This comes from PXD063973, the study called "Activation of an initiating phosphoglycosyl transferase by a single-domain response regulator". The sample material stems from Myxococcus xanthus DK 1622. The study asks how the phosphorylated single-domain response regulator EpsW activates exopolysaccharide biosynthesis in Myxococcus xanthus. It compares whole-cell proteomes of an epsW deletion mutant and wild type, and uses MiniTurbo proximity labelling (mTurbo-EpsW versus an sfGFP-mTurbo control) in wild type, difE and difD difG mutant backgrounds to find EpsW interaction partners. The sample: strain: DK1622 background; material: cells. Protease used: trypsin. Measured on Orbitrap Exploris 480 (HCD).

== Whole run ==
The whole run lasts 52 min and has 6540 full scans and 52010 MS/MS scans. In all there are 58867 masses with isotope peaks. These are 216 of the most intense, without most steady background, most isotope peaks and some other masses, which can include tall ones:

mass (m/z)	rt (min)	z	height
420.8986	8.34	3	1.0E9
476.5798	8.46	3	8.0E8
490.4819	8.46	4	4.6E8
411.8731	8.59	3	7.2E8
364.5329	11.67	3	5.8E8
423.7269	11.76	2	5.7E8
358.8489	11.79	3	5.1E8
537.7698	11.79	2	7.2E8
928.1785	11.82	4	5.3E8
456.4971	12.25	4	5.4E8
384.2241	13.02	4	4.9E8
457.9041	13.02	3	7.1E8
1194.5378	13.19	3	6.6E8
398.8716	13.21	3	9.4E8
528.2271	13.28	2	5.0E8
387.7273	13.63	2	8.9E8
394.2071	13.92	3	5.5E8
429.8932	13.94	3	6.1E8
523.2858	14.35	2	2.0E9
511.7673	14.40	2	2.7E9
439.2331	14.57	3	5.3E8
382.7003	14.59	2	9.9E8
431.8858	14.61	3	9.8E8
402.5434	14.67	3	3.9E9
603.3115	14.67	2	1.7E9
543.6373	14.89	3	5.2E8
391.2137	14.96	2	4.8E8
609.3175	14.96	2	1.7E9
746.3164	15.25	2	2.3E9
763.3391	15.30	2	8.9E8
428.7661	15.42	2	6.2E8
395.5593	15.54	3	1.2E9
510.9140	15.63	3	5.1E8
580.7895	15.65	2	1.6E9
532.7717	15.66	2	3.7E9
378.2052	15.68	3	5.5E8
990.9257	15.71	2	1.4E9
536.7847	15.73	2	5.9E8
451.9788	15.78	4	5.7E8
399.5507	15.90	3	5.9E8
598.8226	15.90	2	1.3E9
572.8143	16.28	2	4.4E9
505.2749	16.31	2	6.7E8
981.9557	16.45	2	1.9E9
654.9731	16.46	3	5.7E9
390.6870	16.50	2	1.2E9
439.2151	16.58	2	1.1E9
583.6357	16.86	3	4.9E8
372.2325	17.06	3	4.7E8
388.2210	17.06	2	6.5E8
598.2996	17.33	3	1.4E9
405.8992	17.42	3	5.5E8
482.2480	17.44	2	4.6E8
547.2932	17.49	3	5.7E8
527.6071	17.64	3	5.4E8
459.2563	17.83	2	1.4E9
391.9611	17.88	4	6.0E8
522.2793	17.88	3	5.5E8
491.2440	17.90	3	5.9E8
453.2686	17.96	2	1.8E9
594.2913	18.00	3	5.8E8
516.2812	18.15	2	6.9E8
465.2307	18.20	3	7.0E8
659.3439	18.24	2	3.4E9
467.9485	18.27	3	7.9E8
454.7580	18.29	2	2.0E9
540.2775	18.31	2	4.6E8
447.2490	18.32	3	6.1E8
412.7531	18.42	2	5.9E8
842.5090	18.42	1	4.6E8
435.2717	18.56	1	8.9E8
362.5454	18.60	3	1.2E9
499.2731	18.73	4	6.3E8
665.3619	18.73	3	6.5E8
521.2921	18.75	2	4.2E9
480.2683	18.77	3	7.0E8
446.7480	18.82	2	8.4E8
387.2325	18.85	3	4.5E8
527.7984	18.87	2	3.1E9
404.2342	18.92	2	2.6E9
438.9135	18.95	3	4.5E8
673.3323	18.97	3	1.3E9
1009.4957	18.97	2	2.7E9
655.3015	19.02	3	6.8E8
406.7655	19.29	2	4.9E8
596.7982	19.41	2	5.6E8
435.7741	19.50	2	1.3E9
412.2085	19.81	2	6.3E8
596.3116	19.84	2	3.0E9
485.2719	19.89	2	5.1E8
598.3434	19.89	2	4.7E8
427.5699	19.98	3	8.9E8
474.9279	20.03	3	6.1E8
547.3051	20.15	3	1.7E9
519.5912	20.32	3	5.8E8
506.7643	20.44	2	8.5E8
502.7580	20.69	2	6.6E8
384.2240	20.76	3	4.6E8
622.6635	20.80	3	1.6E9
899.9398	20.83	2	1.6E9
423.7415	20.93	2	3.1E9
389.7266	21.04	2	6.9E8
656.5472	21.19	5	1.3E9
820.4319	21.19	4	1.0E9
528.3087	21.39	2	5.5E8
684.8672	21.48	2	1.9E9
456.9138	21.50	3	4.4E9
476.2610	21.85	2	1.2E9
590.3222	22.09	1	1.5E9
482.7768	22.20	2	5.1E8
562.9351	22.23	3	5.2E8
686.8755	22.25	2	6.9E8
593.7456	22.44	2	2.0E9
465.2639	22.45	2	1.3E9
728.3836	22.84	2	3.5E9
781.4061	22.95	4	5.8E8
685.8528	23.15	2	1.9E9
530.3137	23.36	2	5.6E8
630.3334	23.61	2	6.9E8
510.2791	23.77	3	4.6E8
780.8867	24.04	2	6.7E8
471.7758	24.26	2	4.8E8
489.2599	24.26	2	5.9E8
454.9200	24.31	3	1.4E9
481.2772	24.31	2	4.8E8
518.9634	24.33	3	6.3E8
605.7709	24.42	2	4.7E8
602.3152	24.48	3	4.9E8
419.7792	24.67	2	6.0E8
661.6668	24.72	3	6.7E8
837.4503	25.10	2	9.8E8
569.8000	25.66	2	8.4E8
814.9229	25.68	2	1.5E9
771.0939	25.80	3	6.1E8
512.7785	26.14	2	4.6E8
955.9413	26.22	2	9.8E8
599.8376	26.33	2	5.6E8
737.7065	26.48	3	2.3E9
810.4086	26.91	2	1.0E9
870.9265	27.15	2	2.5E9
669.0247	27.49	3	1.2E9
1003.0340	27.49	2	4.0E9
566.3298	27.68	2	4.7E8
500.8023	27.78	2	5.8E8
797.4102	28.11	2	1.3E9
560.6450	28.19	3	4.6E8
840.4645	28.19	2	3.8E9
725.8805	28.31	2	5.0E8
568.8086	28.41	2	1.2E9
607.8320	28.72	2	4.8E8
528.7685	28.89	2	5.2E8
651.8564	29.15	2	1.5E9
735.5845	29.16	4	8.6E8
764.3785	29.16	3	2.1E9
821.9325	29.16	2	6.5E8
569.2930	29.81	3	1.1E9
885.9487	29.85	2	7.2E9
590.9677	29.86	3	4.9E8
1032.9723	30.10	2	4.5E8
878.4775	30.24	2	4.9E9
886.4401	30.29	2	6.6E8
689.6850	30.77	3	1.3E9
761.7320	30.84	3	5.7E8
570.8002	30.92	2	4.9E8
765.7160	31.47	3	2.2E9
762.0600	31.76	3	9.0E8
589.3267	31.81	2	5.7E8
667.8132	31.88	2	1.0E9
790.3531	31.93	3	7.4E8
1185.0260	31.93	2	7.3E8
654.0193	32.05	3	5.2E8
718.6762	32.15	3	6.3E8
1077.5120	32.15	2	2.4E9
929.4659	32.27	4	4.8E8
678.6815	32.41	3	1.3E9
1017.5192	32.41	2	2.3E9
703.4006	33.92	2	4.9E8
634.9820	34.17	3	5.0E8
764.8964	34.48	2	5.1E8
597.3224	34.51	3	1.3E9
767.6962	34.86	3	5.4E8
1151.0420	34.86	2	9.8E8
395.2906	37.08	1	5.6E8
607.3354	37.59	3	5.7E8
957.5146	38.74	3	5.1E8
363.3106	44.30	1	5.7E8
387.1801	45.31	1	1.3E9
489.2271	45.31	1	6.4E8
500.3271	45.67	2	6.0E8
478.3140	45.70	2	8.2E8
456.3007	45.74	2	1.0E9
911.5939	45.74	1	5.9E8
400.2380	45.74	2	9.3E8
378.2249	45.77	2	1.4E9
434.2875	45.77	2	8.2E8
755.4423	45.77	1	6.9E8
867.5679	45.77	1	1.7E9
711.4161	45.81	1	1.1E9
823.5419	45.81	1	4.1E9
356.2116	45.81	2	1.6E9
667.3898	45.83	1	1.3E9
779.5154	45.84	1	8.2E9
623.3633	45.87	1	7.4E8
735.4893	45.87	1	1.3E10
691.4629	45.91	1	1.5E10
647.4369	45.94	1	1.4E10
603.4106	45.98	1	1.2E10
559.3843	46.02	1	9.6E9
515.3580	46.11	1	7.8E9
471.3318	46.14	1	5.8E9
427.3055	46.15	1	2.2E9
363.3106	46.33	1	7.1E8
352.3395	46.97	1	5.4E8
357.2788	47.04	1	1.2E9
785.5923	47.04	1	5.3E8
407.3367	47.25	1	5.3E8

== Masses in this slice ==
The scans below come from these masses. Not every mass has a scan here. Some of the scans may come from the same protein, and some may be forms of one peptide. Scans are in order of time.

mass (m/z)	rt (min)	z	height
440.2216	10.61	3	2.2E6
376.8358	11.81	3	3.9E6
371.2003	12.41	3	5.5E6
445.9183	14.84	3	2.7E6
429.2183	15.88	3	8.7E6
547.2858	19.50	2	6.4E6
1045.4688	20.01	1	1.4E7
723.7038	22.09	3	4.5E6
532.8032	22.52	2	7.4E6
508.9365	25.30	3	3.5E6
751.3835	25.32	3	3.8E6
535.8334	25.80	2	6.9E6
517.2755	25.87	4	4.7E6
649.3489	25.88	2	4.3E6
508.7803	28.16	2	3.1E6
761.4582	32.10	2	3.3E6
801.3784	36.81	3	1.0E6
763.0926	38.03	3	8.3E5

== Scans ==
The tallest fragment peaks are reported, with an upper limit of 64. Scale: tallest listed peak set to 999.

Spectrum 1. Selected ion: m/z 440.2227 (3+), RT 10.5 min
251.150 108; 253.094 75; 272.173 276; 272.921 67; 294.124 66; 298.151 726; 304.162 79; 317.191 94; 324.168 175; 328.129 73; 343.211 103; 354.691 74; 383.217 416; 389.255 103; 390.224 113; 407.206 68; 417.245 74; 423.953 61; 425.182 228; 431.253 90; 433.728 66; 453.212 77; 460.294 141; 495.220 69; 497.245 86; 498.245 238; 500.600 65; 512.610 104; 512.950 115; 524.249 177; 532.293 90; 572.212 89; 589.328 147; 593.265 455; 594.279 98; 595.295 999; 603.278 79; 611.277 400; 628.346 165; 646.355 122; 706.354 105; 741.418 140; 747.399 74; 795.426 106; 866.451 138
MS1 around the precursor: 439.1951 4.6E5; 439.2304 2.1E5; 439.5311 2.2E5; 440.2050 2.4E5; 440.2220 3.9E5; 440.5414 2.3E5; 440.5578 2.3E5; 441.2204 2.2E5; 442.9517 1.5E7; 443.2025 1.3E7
Assigned peaks: 383.217: y3 | 498.245: y4 | 595.295: y5 | 298.151: y5++ | 354.691: y6++ | 795.426: y7 | 866.451: y8 | 433.728: y8++ | 324.168: b3 | 453.212: b4 | 524.249: b5 | 611.277: b6 | 593.265: b6-H2O | 706.354: b7-H2O
Top candidate: SHVEASLPDHAR
Probability correct: 99%
Competing matches: none close
Further peaks fit a co-eluting peptide: HDTAM[Oxidation]TGEATLR/3 at m/z 440.21, with 253.094: b2 | 389.255: y3 | 425.182: b4 | 572.212: b5 | 589.328: y5 | 646.355: y6 | 747.399: y7

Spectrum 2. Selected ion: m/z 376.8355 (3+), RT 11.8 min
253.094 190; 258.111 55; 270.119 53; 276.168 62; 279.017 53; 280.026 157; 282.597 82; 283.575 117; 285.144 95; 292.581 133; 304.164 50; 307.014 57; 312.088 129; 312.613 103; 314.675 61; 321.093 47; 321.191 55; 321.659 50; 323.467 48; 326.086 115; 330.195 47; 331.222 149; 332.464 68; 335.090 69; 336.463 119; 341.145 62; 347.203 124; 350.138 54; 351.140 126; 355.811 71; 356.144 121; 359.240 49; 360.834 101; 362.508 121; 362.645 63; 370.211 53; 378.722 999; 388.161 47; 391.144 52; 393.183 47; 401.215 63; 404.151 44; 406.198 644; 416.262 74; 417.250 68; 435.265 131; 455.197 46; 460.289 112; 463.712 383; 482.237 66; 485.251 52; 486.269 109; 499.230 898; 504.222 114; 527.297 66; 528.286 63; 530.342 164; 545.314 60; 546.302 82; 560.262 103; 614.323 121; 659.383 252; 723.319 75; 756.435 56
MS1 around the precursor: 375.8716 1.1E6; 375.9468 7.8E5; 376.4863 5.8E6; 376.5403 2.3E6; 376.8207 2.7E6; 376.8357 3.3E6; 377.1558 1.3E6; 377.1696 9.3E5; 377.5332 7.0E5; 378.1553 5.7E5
Assigned peaks: 331.222: y2 | 406.198: y6++ | 463.712: y7++ | 499.230: y8++ | 560.262: y4-NH3 | 723.319: y5-NH3 | 455.197: y7-NH3++ | 258.111: internal ADA
Top candidate: MADAYMDRR
Probability correct: 85%
Competing matches: other (15%)

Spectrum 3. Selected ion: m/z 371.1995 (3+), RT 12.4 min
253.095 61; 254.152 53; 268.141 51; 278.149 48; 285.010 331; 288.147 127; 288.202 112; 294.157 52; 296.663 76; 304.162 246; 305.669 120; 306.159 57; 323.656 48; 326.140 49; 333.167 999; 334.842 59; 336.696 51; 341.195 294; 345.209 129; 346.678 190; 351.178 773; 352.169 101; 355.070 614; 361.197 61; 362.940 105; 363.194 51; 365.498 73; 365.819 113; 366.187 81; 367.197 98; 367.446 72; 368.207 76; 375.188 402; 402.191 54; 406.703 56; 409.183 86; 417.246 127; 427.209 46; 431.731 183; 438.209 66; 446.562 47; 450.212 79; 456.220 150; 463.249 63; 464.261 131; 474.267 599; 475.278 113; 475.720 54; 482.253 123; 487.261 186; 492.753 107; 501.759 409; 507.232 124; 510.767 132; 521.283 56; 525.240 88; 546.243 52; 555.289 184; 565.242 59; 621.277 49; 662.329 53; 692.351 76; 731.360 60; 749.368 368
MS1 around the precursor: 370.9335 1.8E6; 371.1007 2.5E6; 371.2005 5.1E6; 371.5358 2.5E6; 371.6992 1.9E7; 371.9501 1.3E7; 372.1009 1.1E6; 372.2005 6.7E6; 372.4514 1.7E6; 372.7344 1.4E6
Assigned peaks: 304.162: y2 | 417.246: y3 | 474.267: y4 | 438.209: b4 | 525.240: b5 | 507.232: b5-H2O
Top candidate: AQHTSLGLER
Probability correct: 90%
Competing matches: none close

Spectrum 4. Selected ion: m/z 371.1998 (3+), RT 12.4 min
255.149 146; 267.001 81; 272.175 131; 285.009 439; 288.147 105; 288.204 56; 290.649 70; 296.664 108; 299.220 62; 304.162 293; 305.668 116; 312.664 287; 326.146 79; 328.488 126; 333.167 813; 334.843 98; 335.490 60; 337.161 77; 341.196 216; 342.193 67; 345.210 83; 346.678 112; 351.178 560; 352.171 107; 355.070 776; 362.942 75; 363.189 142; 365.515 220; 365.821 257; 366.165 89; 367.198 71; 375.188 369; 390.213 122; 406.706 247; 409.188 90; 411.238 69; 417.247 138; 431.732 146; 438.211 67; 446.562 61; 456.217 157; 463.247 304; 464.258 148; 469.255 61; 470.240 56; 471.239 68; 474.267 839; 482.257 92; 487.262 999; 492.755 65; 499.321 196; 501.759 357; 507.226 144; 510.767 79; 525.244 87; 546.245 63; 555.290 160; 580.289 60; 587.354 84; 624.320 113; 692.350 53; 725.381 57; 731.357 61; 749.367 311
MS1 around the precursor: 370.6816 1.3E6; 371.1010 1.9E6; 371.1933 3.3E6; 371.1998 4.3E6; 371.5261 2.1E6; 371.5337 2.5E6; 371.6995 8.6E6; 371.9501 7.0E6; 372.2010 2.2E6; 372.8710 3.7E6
Same precursor as scan 3 and at about the same time. The peaks in common include that scan's b4, b5, y2, y3 and y4.
Assigned peaks: 304.162: y2 | 417.247: y3 | 474.267: y4 | 587.354: y5 | 337.161: b3 | 438.211: b4 | 525.244: b5
Top candidate: AQHTSLGLER
Probability correct: 90%
Competing matches: none close

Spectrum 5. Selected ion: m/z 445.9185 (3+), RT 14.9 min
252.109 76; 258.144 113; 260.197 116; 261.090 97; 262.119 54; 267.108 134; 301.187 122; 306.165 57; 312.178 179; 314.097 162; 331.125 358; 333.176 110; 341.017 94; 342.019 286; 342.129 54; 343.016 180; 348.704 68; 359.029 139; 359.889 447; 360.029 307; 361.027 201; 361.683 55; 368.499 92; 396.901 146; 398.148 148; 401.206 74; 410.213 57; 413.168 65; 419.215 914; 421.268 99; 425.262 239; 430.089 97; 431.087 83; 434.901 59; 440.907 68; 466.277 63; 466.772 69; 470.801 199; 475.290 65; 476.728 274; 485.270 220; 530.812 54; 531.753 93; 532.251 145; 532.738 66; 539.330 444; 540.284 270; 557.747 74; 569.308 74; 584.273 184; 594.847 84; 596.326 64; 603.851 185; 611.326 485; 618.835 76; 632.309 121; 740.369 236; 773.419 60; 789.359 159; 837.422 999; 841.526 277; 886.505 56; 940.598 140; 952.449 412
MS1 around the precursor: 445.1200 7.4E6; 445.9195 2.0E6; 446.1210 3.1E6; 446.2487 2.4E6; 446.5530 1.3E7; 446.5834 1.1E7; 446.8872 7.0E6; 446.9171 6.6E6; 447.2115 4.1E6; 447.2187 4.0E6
Assigned peaks: 333.176: y3 | 773.419: y7 | 886.505: y8 | 569.308: y10++ | 618.835: y11++ | 258.144: y2-H2O
Top candidate: VVNHLVNNIGEK
Probability correct: 90%
Competing matches: none close
Further peaks fit a co-eluting peptide: GLSQDPEADLHR/3 at m/z 446.55, with 312.178: y2 | 425.262: y3 | 611.326: y5 | 740.369: y6 | 837.422: y7 | 952.449: y8

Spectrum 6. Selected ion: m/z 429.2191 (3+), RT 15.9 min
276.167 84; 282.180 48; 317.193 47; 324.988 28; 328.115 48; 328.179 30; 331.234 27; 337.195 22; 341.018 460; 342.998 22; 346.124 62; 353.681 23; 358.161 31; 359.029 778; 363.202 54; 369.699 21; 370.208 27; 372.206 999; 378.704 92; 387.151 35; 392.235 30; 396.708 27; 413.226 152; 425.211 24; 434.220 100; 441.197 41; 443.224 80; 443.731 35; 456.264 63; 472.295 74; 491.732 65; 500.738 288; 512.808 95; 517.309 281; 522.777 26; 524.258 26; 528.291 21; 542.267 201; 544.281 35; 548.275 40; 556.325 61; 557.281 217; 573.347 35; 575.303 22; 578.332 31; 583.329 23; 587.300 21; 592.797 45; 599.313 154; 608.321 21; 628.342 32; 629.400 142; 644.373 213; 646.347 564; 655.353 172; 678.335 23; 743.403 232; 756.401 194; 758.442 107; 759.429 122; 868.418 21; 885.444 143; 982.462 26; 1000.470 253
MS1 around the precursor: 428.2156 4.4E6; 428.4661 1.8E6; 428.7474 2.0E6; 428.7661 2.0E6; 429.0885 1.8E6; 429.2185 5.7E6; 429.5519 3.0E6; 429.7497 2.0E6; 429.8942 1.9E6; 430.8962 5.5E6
Assigned peaks: 276.167: y2 | 413.226: y3 | 542.267: y4 | 655.353: y5 | 328.179: y5++ | 756.401: y6 | 378.704: y6++ | 885.444: y7 | 443.224: y7++ | 1000.470: y8 | 500.738: y8++ | 557.281: y9++ | 592.797: y10++ | 524.258: y4-H2O | 369.699: y6-H2O++ | 868.418: y7-NH3 | 434.220: y7-H2O++ | 982.462: y8-H2O | 491.732: y8-H2O++ | 548.275: y9-H2O++ | 328.115: internal DET-H2O | 346.124: internal DET | 358.161: internal IDE
Top candidate: TAIDETLEHTR
Probability correct: 99%
Competing matches: none close

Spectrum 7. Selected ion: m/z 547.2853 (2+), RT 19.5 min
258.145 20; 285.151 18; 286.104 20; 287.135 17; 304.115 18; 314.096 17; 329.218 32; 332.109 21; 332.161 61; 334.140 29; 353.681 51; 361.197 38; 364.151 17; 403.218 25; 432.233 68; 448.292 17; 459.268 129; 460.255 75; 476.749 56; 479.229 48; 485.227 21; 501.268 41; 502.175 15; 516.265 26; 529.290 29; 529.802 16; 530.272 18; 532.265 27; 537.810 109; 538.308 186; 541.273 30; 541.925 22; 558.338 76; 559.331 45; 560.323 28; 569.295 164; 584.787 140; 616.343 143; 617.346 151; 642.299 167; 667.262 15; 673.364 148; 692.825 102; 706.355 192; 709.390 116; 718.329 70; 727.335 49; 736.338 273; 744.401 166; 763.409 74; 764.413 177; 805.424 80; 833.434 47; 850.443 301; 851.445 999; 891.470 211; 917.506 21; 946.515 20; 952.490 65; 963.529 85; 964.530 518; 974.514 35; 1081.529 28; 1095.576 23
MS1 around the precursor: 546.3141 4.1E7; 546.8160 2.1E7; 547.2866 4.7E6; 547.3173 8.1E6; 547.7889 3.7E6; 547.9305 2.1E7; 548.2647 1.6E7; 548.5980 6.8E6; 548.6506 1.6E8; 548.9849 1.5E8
Assigned peaks: 459.268: y5 | 558.338: y6 | 673.364: y7 | 744.401: y8 | 891.470: y9 | 974.514: y10-H2O | 332.161: b3-H2O
Top candidate: TTFADVGAGVR
Probability correct: 90%
Competing matches: none close
Further peaks fit a co-eluting peptide: KLSFGVGVER/2 at m/z 546.31, with 329.218: b3 | 460.255: y4 | 616.343: y6 | 763.409: y7 | 850.443: y8 | 917.506: b9 | 963.529: y9

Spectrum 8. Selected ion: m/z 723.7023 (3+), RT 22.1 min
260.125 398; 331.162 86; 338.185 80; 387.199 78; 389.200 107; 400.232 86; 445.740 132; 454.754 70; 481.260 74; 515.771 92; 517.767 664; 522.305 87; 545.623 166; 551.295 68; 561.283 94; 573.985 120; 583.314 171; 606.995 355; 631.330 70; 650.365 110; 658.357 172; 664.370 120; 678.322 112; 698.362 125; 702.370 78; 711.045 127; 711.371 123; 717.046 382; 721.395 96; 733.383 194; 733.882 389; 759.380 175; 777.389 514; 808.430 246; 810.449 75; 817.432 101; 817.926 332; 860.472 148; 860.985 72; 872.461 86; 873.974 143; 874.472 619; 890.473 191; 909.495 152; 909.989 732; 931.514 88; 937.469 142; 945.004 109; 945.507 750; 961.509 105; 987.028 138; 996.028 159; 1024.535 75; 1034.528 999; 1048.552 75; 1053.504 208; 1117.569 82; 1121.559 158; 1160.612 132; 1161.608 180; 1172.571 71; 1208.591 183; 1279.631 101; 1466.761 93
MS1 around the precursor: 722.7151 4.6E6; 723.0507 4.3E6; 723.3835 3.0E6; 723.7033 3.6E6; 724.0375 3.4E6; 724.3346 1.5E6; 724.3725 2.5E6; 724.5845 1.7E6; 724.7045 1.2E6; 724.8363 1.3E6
Assigned peaks: 338.185: y2 | 522.305: y4 | 650.365: y5 | 721.395: y6 | 808.430: y7 | 937.469: y8 | 1034.528: y9 | 517.767: y9++ | 1121.559: y10 | 561.283: y10++ | 1208.591: y11 | 1279.631: y12 | 678.322: b7 | 777.389: b8 | 389.200: b8++ | 890.473: b9 | 445.740: b9++ | 961.509: b10 | 481.260: b10++ | 1048.552: b11 | 759.380: b8-H2O | 872.461: b9-H2O | 515.771: b11-H2O++ | 1117.569: b12-H2O
Top candidate: EPHASVGVIASSPESAQAIYR
Probability correct: 99%
Competing matches: none close

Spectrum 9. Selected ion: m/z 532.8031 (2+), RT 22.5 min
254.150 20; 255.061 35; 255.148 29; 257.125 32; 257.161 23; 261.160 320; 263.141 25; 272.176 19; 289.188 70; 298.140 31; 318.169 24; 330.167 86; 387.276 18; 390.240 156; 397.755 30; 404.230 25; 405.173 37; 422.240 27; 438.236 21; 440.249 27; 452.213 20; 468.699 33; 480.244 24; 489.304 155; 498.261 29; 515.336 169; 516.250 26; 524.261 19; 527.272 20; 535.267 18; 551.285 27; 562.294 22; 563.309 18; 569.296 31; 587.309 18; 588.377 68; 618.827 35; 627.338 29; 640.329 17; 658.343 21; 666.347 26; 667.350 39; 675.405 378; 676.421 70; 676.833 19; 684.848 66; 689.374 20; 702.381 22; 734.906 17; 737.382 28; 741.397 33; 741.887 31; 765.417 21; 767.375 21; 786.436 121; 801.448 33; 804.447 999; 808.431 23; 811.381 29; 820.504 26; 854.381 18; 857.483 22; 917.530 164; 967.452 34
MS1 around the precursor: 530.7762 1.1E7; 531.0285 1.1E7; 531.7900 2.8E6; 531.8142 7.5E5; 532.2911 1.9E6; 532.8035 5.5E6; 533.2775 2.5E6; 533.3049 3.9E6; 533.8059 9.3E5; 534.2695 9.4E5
Assigned peaks: 289.188: y3 | 390.240: y4 | 489.304: y5 | 588.377: y6 | 675.405: y7 | 804.447: y8 | 917.530: y9 | 261.160: b2 | 786.436: y8-H2O | 330.167: internal LES
Top candidate: FLESVVTAAK
Probability correct: 99%
Competing matches: none close

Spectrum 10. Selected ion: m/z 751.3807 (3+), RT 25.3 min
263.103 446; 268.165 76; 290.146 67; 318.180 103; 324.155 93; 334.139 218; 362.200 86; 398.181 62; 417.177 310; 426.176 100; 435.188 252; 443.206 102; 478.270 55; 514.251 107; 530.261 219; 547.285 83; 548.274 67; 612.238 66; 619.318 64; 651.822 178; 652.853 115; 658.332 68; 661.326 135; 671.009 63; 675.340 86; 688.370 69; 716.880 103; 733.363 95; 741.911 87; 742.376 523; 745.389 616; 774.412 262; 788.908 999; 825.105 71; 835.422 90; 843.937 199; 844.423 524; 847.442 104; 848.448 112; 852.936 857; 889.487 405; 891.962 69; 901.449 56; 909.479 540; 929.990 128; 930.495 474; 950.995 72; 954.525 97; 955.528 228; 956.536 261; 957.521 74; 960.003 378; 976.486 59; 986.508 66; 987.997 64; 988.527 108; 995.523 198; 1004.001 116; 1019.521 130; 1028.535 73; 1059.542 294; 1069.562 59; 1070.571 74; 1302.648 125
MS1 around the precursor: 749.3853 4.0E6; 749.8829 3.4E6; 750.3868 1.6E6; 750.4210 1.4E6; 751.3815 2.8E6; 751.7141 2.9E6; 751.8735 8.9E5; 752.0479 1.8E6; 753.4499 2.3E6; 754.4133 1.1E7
Assigned peaks: 362.200: y4 | 848.448: y8 | 652.853: y13++ | 688.370: y14++ | 716.880: y15++ | 745.389: y16++ | 788.908: y17++ | 852.936: y18++ | 909.479: y19++ | 960.003: y20++ | 995.523: y21++ | 263.103: b2 | 334.139: b3 | 435.188: b4 | 548.274: b5 | 843.937: y18-H2O++ | 844.423: y18-NH3++ | 950.995: y20-H2O++ | 986.508: y21-H2O++ | 417.177: b4-H2O | 530.261: b5-H2O | 742.376: b16-H2O++ | 318.180: internal FLG
Top candidate: DFATLQSGGAGTAARPEFLGTGK
Probability correct: 99%
Competing matches: none close

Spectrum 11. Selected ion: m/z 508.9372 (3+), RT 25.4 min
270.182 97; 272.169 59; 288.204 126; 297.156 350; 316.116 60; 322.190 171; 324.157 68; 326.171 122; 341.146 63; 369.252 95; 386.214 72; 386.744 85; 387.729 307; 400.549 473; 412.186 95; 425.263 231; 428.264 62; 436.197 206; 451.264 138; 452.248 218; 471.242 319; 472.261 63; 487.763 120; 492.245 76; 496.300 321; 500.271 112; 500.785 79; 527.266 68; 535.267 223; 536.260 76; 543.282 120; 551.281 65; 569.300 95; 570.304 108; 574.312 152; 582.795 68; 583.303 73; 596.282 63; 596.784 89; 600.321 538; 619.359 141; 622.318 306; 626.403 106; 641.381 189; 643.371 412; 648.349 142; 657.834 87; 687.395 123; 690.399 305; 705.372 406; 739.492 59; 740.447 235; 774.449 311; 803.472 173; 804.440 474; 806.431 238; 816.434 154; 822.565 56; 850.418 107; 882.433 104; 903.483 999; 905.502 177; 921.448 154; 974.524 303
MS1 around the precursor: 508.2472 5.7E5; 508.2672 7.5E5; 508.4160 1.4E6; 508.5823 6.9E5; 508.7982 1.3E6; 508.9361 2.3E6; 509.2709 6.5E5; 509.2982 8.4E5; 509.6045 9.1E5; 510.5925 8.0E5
Assigned peaks: 288.204: y2 | 425.263: y3 | 496.300: y4 | 643.371: y5 | 322.190: y5++ | 806.431: y6 | 903.483: y7 | 452.248: y7++ | 974.524: y8 | 487.763: y8++ | 600.321: y10++ | 400.549: y10+++ | 657.834: y11++ | 471.242: y12+++ | 326.171: b3 | 551.281: b5 | 622.318: b6 | 882.433: b8 | 543.282: y9-NH3++ | 297.156: internal PQA | 341.146: internal DPQ | 412.186: internal DPQA
Top candidate: LPDPQAPYFAHLR
Probability correct: 99%
Competing matches: none close

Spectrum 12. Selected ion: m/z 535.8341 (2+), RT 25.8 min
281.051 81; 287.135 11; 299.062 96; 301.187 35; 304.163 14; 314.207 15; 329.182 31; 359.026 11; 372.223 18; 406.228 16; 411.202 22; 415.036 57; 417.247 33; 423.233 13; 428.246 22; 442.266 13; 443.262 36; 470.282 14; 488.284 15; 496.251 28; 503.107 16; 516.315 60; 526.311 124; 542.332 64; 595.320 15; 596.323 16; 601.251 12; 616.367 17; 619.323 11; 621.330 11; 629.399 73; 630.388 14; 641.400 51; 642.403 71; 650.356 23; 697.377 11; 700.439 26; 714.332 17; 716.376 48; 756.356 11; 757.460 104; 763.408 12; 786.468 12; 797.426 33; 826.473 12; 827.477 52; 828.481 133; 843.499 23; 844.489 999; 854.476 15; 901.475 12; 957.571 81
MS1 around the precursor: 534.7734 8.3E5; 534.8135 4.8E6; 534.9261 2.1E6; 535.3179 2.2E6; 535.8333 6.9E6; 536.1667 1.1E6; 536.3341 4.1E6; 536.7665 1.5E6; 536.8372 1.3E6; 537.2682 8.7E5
Assigned peaks: 304.163: y2 | 417.247: y3 | 516.315: y4 | 629.399: y5 | 700.439: y6 | 757.460: y7 | 844.489: y8 | 957.571: y9 | 314.207: b3 | 442.266: b5 | 287.135: y2-NH3 | 826.473: y8-H2O | 827.477: y8-NH3 | 470.282: y9-H2O++ | 329.182: internal ISGA
Top candidate: IISGALVLER
Probability correct: 99%
Competing matches: none close
Further peaks fit a co-eluting peptide: HTSGIVC[Carbamidomethyl]MPMLAER/3 at m/z 534.59, with 488.284: y4 | 496.251: b5 | 595.320: b6 | 619.323: y5 | 716.376: y6

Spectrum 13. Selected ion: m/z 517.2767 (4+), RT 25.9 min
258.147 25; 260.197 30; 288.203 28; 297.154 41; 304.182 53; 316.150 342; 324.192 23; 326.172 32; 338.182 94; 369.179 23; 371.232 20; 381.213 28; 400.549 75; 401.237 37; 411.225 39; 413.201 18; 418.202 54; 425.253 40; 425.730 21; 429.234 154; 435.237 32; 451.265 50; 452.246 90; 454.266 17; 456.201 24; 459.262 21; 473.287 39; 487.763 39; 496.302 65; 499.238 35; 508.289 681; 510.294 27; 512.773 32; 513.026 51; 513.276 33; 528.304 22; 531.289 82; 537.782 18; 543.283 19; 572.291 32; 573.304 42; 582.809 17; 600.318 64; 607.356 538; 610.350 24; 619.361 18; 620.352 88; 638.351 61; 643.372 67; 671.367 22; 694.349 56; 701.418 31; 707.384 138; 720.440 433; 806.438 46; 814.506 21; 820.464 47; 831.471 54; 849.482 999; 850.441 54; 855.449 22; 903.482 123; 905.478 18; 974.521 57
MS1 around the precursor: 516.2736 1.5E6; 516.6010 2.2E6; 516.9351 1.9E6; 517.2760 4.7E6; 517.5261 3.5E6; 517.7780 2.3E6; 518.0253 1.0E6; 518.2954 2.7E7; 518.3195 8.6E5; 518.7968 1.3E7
Against scan 11, this peptide measures about 541.29 Da heavier. Shared peaks include that scan's y5, y6, y7, y7++, y8, y8++, y10++ and y10+++.
Assigned peaks: 288.203: y2 | 496.302: y4 | 643.372: y5 | 806.438: y6 | 903.482: y7 | 452.246: y7++ | 974.521: y8 | 487.763: y8++ | 600.318: y10++ | 400.549: y10+++ | 543.283: y9-NH3++ | 638.351: b6-NH3 | 850.441: b8-NH3 | 537.782: b10-H2O++ | 573.304: b11-H2O++ | 512.773: precursor-H2O++++ | 513.026: precursor-NH3++++ | 513.276: precursor-NH3++++ isotope
Top candidate: QEGVKLPDPQAPYFAHLR
Probability correct: 90%
Competing matches: none close

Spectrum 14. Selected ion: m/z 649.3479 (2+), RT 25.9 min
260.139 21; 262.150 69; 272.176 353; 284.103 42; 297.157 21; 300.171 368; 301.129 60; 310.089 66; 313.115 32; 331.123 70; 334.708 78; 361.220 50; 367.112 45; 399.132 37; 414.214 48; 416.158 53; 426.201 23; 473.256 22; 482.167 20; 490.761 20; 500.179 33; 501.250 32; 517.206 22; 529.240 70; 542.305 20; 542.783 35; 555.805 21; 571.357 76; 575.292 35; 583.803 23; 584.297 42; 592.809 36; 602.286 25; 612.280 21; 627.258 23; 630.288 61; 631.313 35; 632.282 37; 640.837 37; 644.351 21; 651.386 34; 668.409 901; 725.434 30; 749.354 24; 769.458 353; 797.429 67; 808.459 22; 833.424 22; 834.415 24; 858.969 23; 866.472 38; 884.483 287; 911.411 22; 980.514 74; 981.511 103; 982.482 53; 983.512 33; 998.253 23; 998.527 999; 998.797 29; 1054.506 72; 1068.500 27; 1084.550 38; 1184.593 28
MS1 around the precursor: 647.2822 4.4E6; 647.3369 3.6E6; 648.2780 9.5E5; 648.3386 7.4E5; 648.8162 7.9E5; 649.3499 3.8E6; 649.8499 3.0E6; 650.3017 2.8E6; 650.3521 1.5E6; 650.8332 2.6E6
Assigned peaks: 262.150: y2 | 361.220: y3 | 571.357: y5 | 668.409: y6 | 334.708: y6++ | 769.458: y7 | 884.483: y8 | 998.527: y9 | 592.809: y10++ | 300.171: b2 | 414.214: b3 | 529.240: b4 | 630.288: b5 | 651.386: y6-NH3 | 866.472: y8-H2O | 980.514: y9-H2O | 490.761: y9-H2O++ | 583.803: y10-H2O++ | 584.297: y10-NH3++ | 612.280: b5-H2O | 272.176: a2 | 640.837: precursor-NH3++ | 301.129: internal WN | 313.115: internal NDT-H2O | 331.123: internal NDT | 416.158: internal WND | 517.206: internal WNDT
Top candidate: LWNDTPPLVSR
Probability correct: 99%
Competing matches: none close

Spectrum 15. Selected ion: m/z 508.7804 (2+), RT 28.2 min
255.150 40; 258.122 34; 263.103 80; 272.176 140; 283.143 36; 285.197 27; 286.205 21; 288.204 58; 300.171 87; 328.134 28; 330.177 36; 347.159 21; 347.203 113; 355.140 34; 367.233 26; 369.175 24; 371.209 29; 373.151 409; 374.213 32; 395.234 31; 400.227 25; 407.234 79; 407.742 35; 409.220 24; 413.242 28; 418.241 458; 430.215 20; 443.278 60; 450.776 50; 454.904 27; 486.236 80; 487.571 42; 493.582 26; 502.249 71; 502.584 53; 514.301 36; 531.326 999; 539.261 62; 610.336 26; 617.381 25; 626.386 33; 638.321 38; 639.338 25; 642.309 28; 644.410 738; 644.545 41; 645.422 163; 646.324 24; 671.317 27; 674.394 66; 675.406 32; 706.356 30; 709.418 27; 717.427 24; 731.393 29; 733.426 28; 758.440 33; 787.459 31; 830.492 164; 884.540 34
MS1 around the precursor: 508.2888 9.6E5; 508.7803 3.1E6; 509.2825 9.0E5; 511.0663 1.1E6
Assigned peaks: 347.203: y3 | 418.241: y4 | 531.326: y5 | 644.410: y6 | 830.492: y7 | 373.151: b3 | 486.236: b4 | 330.177: y3-NH3 | 400.227: y4-H2O | 514.301: y5-NH3 | 407.234: y7-NH3++ | 355.140: b3-H2O | 258.122: internal AW | 272.176: internal WL-CO | 300.171: internal WL | 371.209: internal AWL
Top candidate: DAWLLATAR
Probability correct: 99%
Competing matches: none close

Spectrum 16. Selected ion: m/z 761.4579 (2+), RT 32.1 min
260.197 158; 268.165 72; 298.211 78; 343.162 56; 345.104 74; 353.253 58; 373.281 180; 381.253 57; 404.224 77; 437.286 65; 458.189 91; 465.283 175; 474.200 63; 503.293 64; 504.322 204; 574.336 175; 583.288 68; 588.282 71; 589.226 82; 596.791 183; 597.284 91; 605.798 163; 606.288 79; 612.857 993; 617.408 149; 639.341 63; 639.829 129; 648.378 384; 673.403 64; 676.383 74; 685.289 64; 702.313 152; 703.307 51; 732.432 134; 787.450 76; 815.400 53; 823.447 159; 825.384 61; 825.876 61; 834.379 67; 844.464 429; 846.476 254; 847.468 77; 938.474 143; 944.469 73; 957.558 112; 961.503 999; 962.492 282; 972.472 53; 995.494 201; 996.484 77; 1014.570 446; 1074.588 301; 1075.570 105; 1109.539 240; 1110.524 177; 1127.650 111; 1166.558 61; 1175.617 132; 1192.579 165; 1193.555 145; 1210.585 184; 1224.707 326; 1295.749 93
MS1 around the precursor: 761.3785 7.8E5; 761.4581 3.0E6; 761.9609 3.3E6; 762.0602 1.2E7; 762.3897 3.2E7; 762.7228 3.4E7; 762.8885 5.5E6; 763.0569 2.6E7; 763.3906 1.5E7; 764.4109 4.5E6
Assigned peaks: 404.224: y3 | 503.293: y4 | 574.336: y5 | 673.403: y6 | 787.450: y7 | 844.464: y8 | 957.558: y9 | 1014.570: y10 | 1127.650: y11 | 1224.707: y12 | 612.857: y12++ | 1295.749: y13 | 648.378: y13++ | 298.211: b3 | 268.165: internal PLG | 381.253: internal PLGL
Top candidate: LLAPLGLGNVAVQTR
Probability correct: 99%
Competing matches: none close

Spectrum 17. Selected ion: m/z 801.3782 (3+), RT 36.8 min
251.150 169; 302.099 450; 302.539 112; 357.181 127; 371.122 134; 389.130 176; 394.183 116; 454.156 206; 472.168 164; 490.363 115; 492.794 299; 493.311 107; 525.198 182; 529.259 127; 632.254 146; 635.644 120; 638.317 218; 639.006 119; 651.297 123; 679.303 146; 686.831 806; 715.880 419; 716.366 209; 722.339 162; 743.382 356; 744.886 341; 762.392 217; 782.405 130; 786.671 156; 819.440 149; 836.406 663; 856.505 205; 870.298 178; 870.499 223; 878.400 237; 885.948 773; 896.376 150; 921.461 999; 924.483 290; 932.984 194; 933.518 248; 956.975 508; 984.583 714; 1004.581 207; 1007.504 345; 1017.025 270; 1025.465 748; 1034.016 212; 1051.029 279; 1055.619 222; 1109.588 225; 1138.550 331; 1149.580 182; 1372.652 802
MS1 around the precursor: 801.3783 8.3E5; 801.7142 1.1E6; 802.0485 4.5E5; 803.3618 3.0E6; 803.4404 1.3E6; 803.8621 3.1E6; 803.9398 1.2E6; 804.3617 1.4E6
Assigned peaks: 679.303: y5 | 878.400: y7 | 1025.465: y8 | 1138.550: y9 | 638.317: y10++ | 1372.652: y11 | 686.831: y11++ | 743.382: y12++ | 836.406: y14++ | 885.948: y15++ | 921.461: y16++ | 956.975: y17++ | 1007.504: y18++ | 1051.029: y19++ | 302.099: b3 | 389.130: b4 | 632.254: b7 | 371.122: b4-H2O | 472.168: b5-H2O | 251.150: internal HI
Top candidate: DDASTAAVADLPHIFAQMNQMR
Probability correct: 99%
Competing matches: none close

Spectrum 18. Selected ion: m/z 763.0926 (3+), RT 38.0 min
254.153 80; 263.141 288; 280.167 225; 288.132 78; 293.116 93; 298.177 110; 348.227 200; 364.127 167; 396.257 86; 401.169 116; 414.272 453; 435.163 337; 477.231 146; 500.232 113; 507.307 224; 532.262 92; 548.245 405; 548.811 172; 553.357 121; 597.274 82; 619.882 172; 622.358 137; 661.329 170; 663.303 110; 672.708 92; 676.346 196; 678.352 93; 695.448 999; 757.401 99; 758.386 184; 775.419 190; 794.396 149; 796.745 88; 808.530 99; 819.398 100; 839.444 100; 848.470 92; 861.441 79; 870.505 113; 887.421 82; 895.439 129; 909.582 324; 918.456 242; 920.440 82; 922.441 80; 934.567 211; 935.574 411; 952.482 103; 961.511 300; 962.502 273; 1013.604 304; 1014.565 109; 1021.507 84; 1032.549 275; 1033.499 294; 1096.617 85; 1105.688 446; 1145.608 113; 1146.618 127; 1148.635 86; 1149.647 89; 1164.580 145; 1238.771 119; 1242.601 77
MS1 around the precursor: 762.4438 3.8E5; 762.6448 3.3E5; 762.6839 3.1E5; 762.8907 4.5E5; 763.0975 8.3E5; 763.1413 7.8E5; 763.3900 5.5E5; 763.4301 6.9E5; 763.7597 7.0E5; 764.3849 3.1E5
Assigned peaks: 414.272: y4 | 695.448: y7 | 348.227: y7++ | 808.530: y8 | 909.582: y9 | 1105.688: y11 | 553.357: y11++ | 263.141: b2 | 477.231: b4 | 663.303: b6 | 861.441: b8 | 918.456: b9 | 396.257: y8-NH3++ | 1164.580: b11-H2O | 280.167: internal TPV-H2O | 298.177: internal TPV | 401.169: internal VDGE
Top candidate: VYVDGEVVGYTPVTLPALPIGK
Probability correct: 90%
Competing matches: none close

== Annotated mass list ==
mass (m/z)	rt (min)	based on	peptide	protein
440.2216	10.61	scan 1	SHVEASLPDHAR	DNA 3'-5' helicase II (A0AAE6G3R7)
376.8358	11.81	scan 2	MADAYMDRR	DNA 3'-5' helicase II (A0AAE6G3R7)
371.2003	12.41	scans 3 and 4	AQHTSLGLER	a variant or close relative of DNA 3'-5' helicase II (A0AAE6G3R7)
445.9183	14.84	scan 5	VVNHLVNNIGEK	PEGA domain-containing protein (Q1D9H2)
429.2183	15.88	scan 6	TAIDETLEHTR	DNA 3'-5' helicase II (A0AAE6G3R7)
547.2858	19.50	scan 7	TTFADVGAGVR	DNA 3'-5' helicase II (A0AAE6G3R7)
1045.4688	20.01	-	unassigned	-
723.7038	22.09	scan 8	EPHASVGVIASSPESAQAIYR	DNA 3'-5' helicase II (A0AAE6G3R7)
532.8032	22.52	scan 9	FLESVVTAAK	DNA 3'-5' helicase II (A0AAE6G3R7)
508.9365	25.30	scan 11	LPDPQAPYFAHLR	DNA 3'-5' helicase II (A0AAE6G3R7)
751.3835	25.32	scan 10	DFATLQSGGAGTAARPEFLGTGK	a variant or close relative of DNA 3'-5' helicase II (A0AAE6G3R7)
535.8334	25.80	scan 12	IISGALVLER	DNA 3'-5' helicase II (A0AAE6G3R7)
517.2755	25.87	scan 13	QEGVKLPDPQAPYFAHLR	DNA 3'-5' helicase II (A0AAE6G3R7)
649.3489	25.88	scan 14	LWNDTPPLVSR	DNA 3'-5' helicase II (A0AAE6G3R7)
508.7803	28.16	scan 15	DAWLLATAR	DNA 3'-5' helicase II (A0AAE6G3R7)
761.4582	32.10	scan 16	LLAPLGLGNVAVQTR	DNA 3'-5' helicase II (A0AAE6G3R7)
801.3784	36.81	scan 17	DDASTAAVADLPHIFAQMNQMR	DNA 3'-5' helicase II (A0AAE6G3R7)
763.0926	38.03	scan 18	VYVDGEVVGYTPVTLPALPIGK	PEGA domain-containing protein (Q1D9H2)

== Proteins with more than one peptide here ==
- Scans 1, 2, 3, 4, 6, 7, 8, 9, 10, 11, 12, 13, 14, 15, 16 and 17: 15 peptides of DNA 3'-5' helicase II (BHS09_27440, A0AAE6G3R7) or of its close relatives.
- Scans 5 and 18: 2 peptides of PEGA domain-containing protein (MXAN_2481, Q1D9H2). These scans cover residues 258-279 and 400-411 of its 460 residues.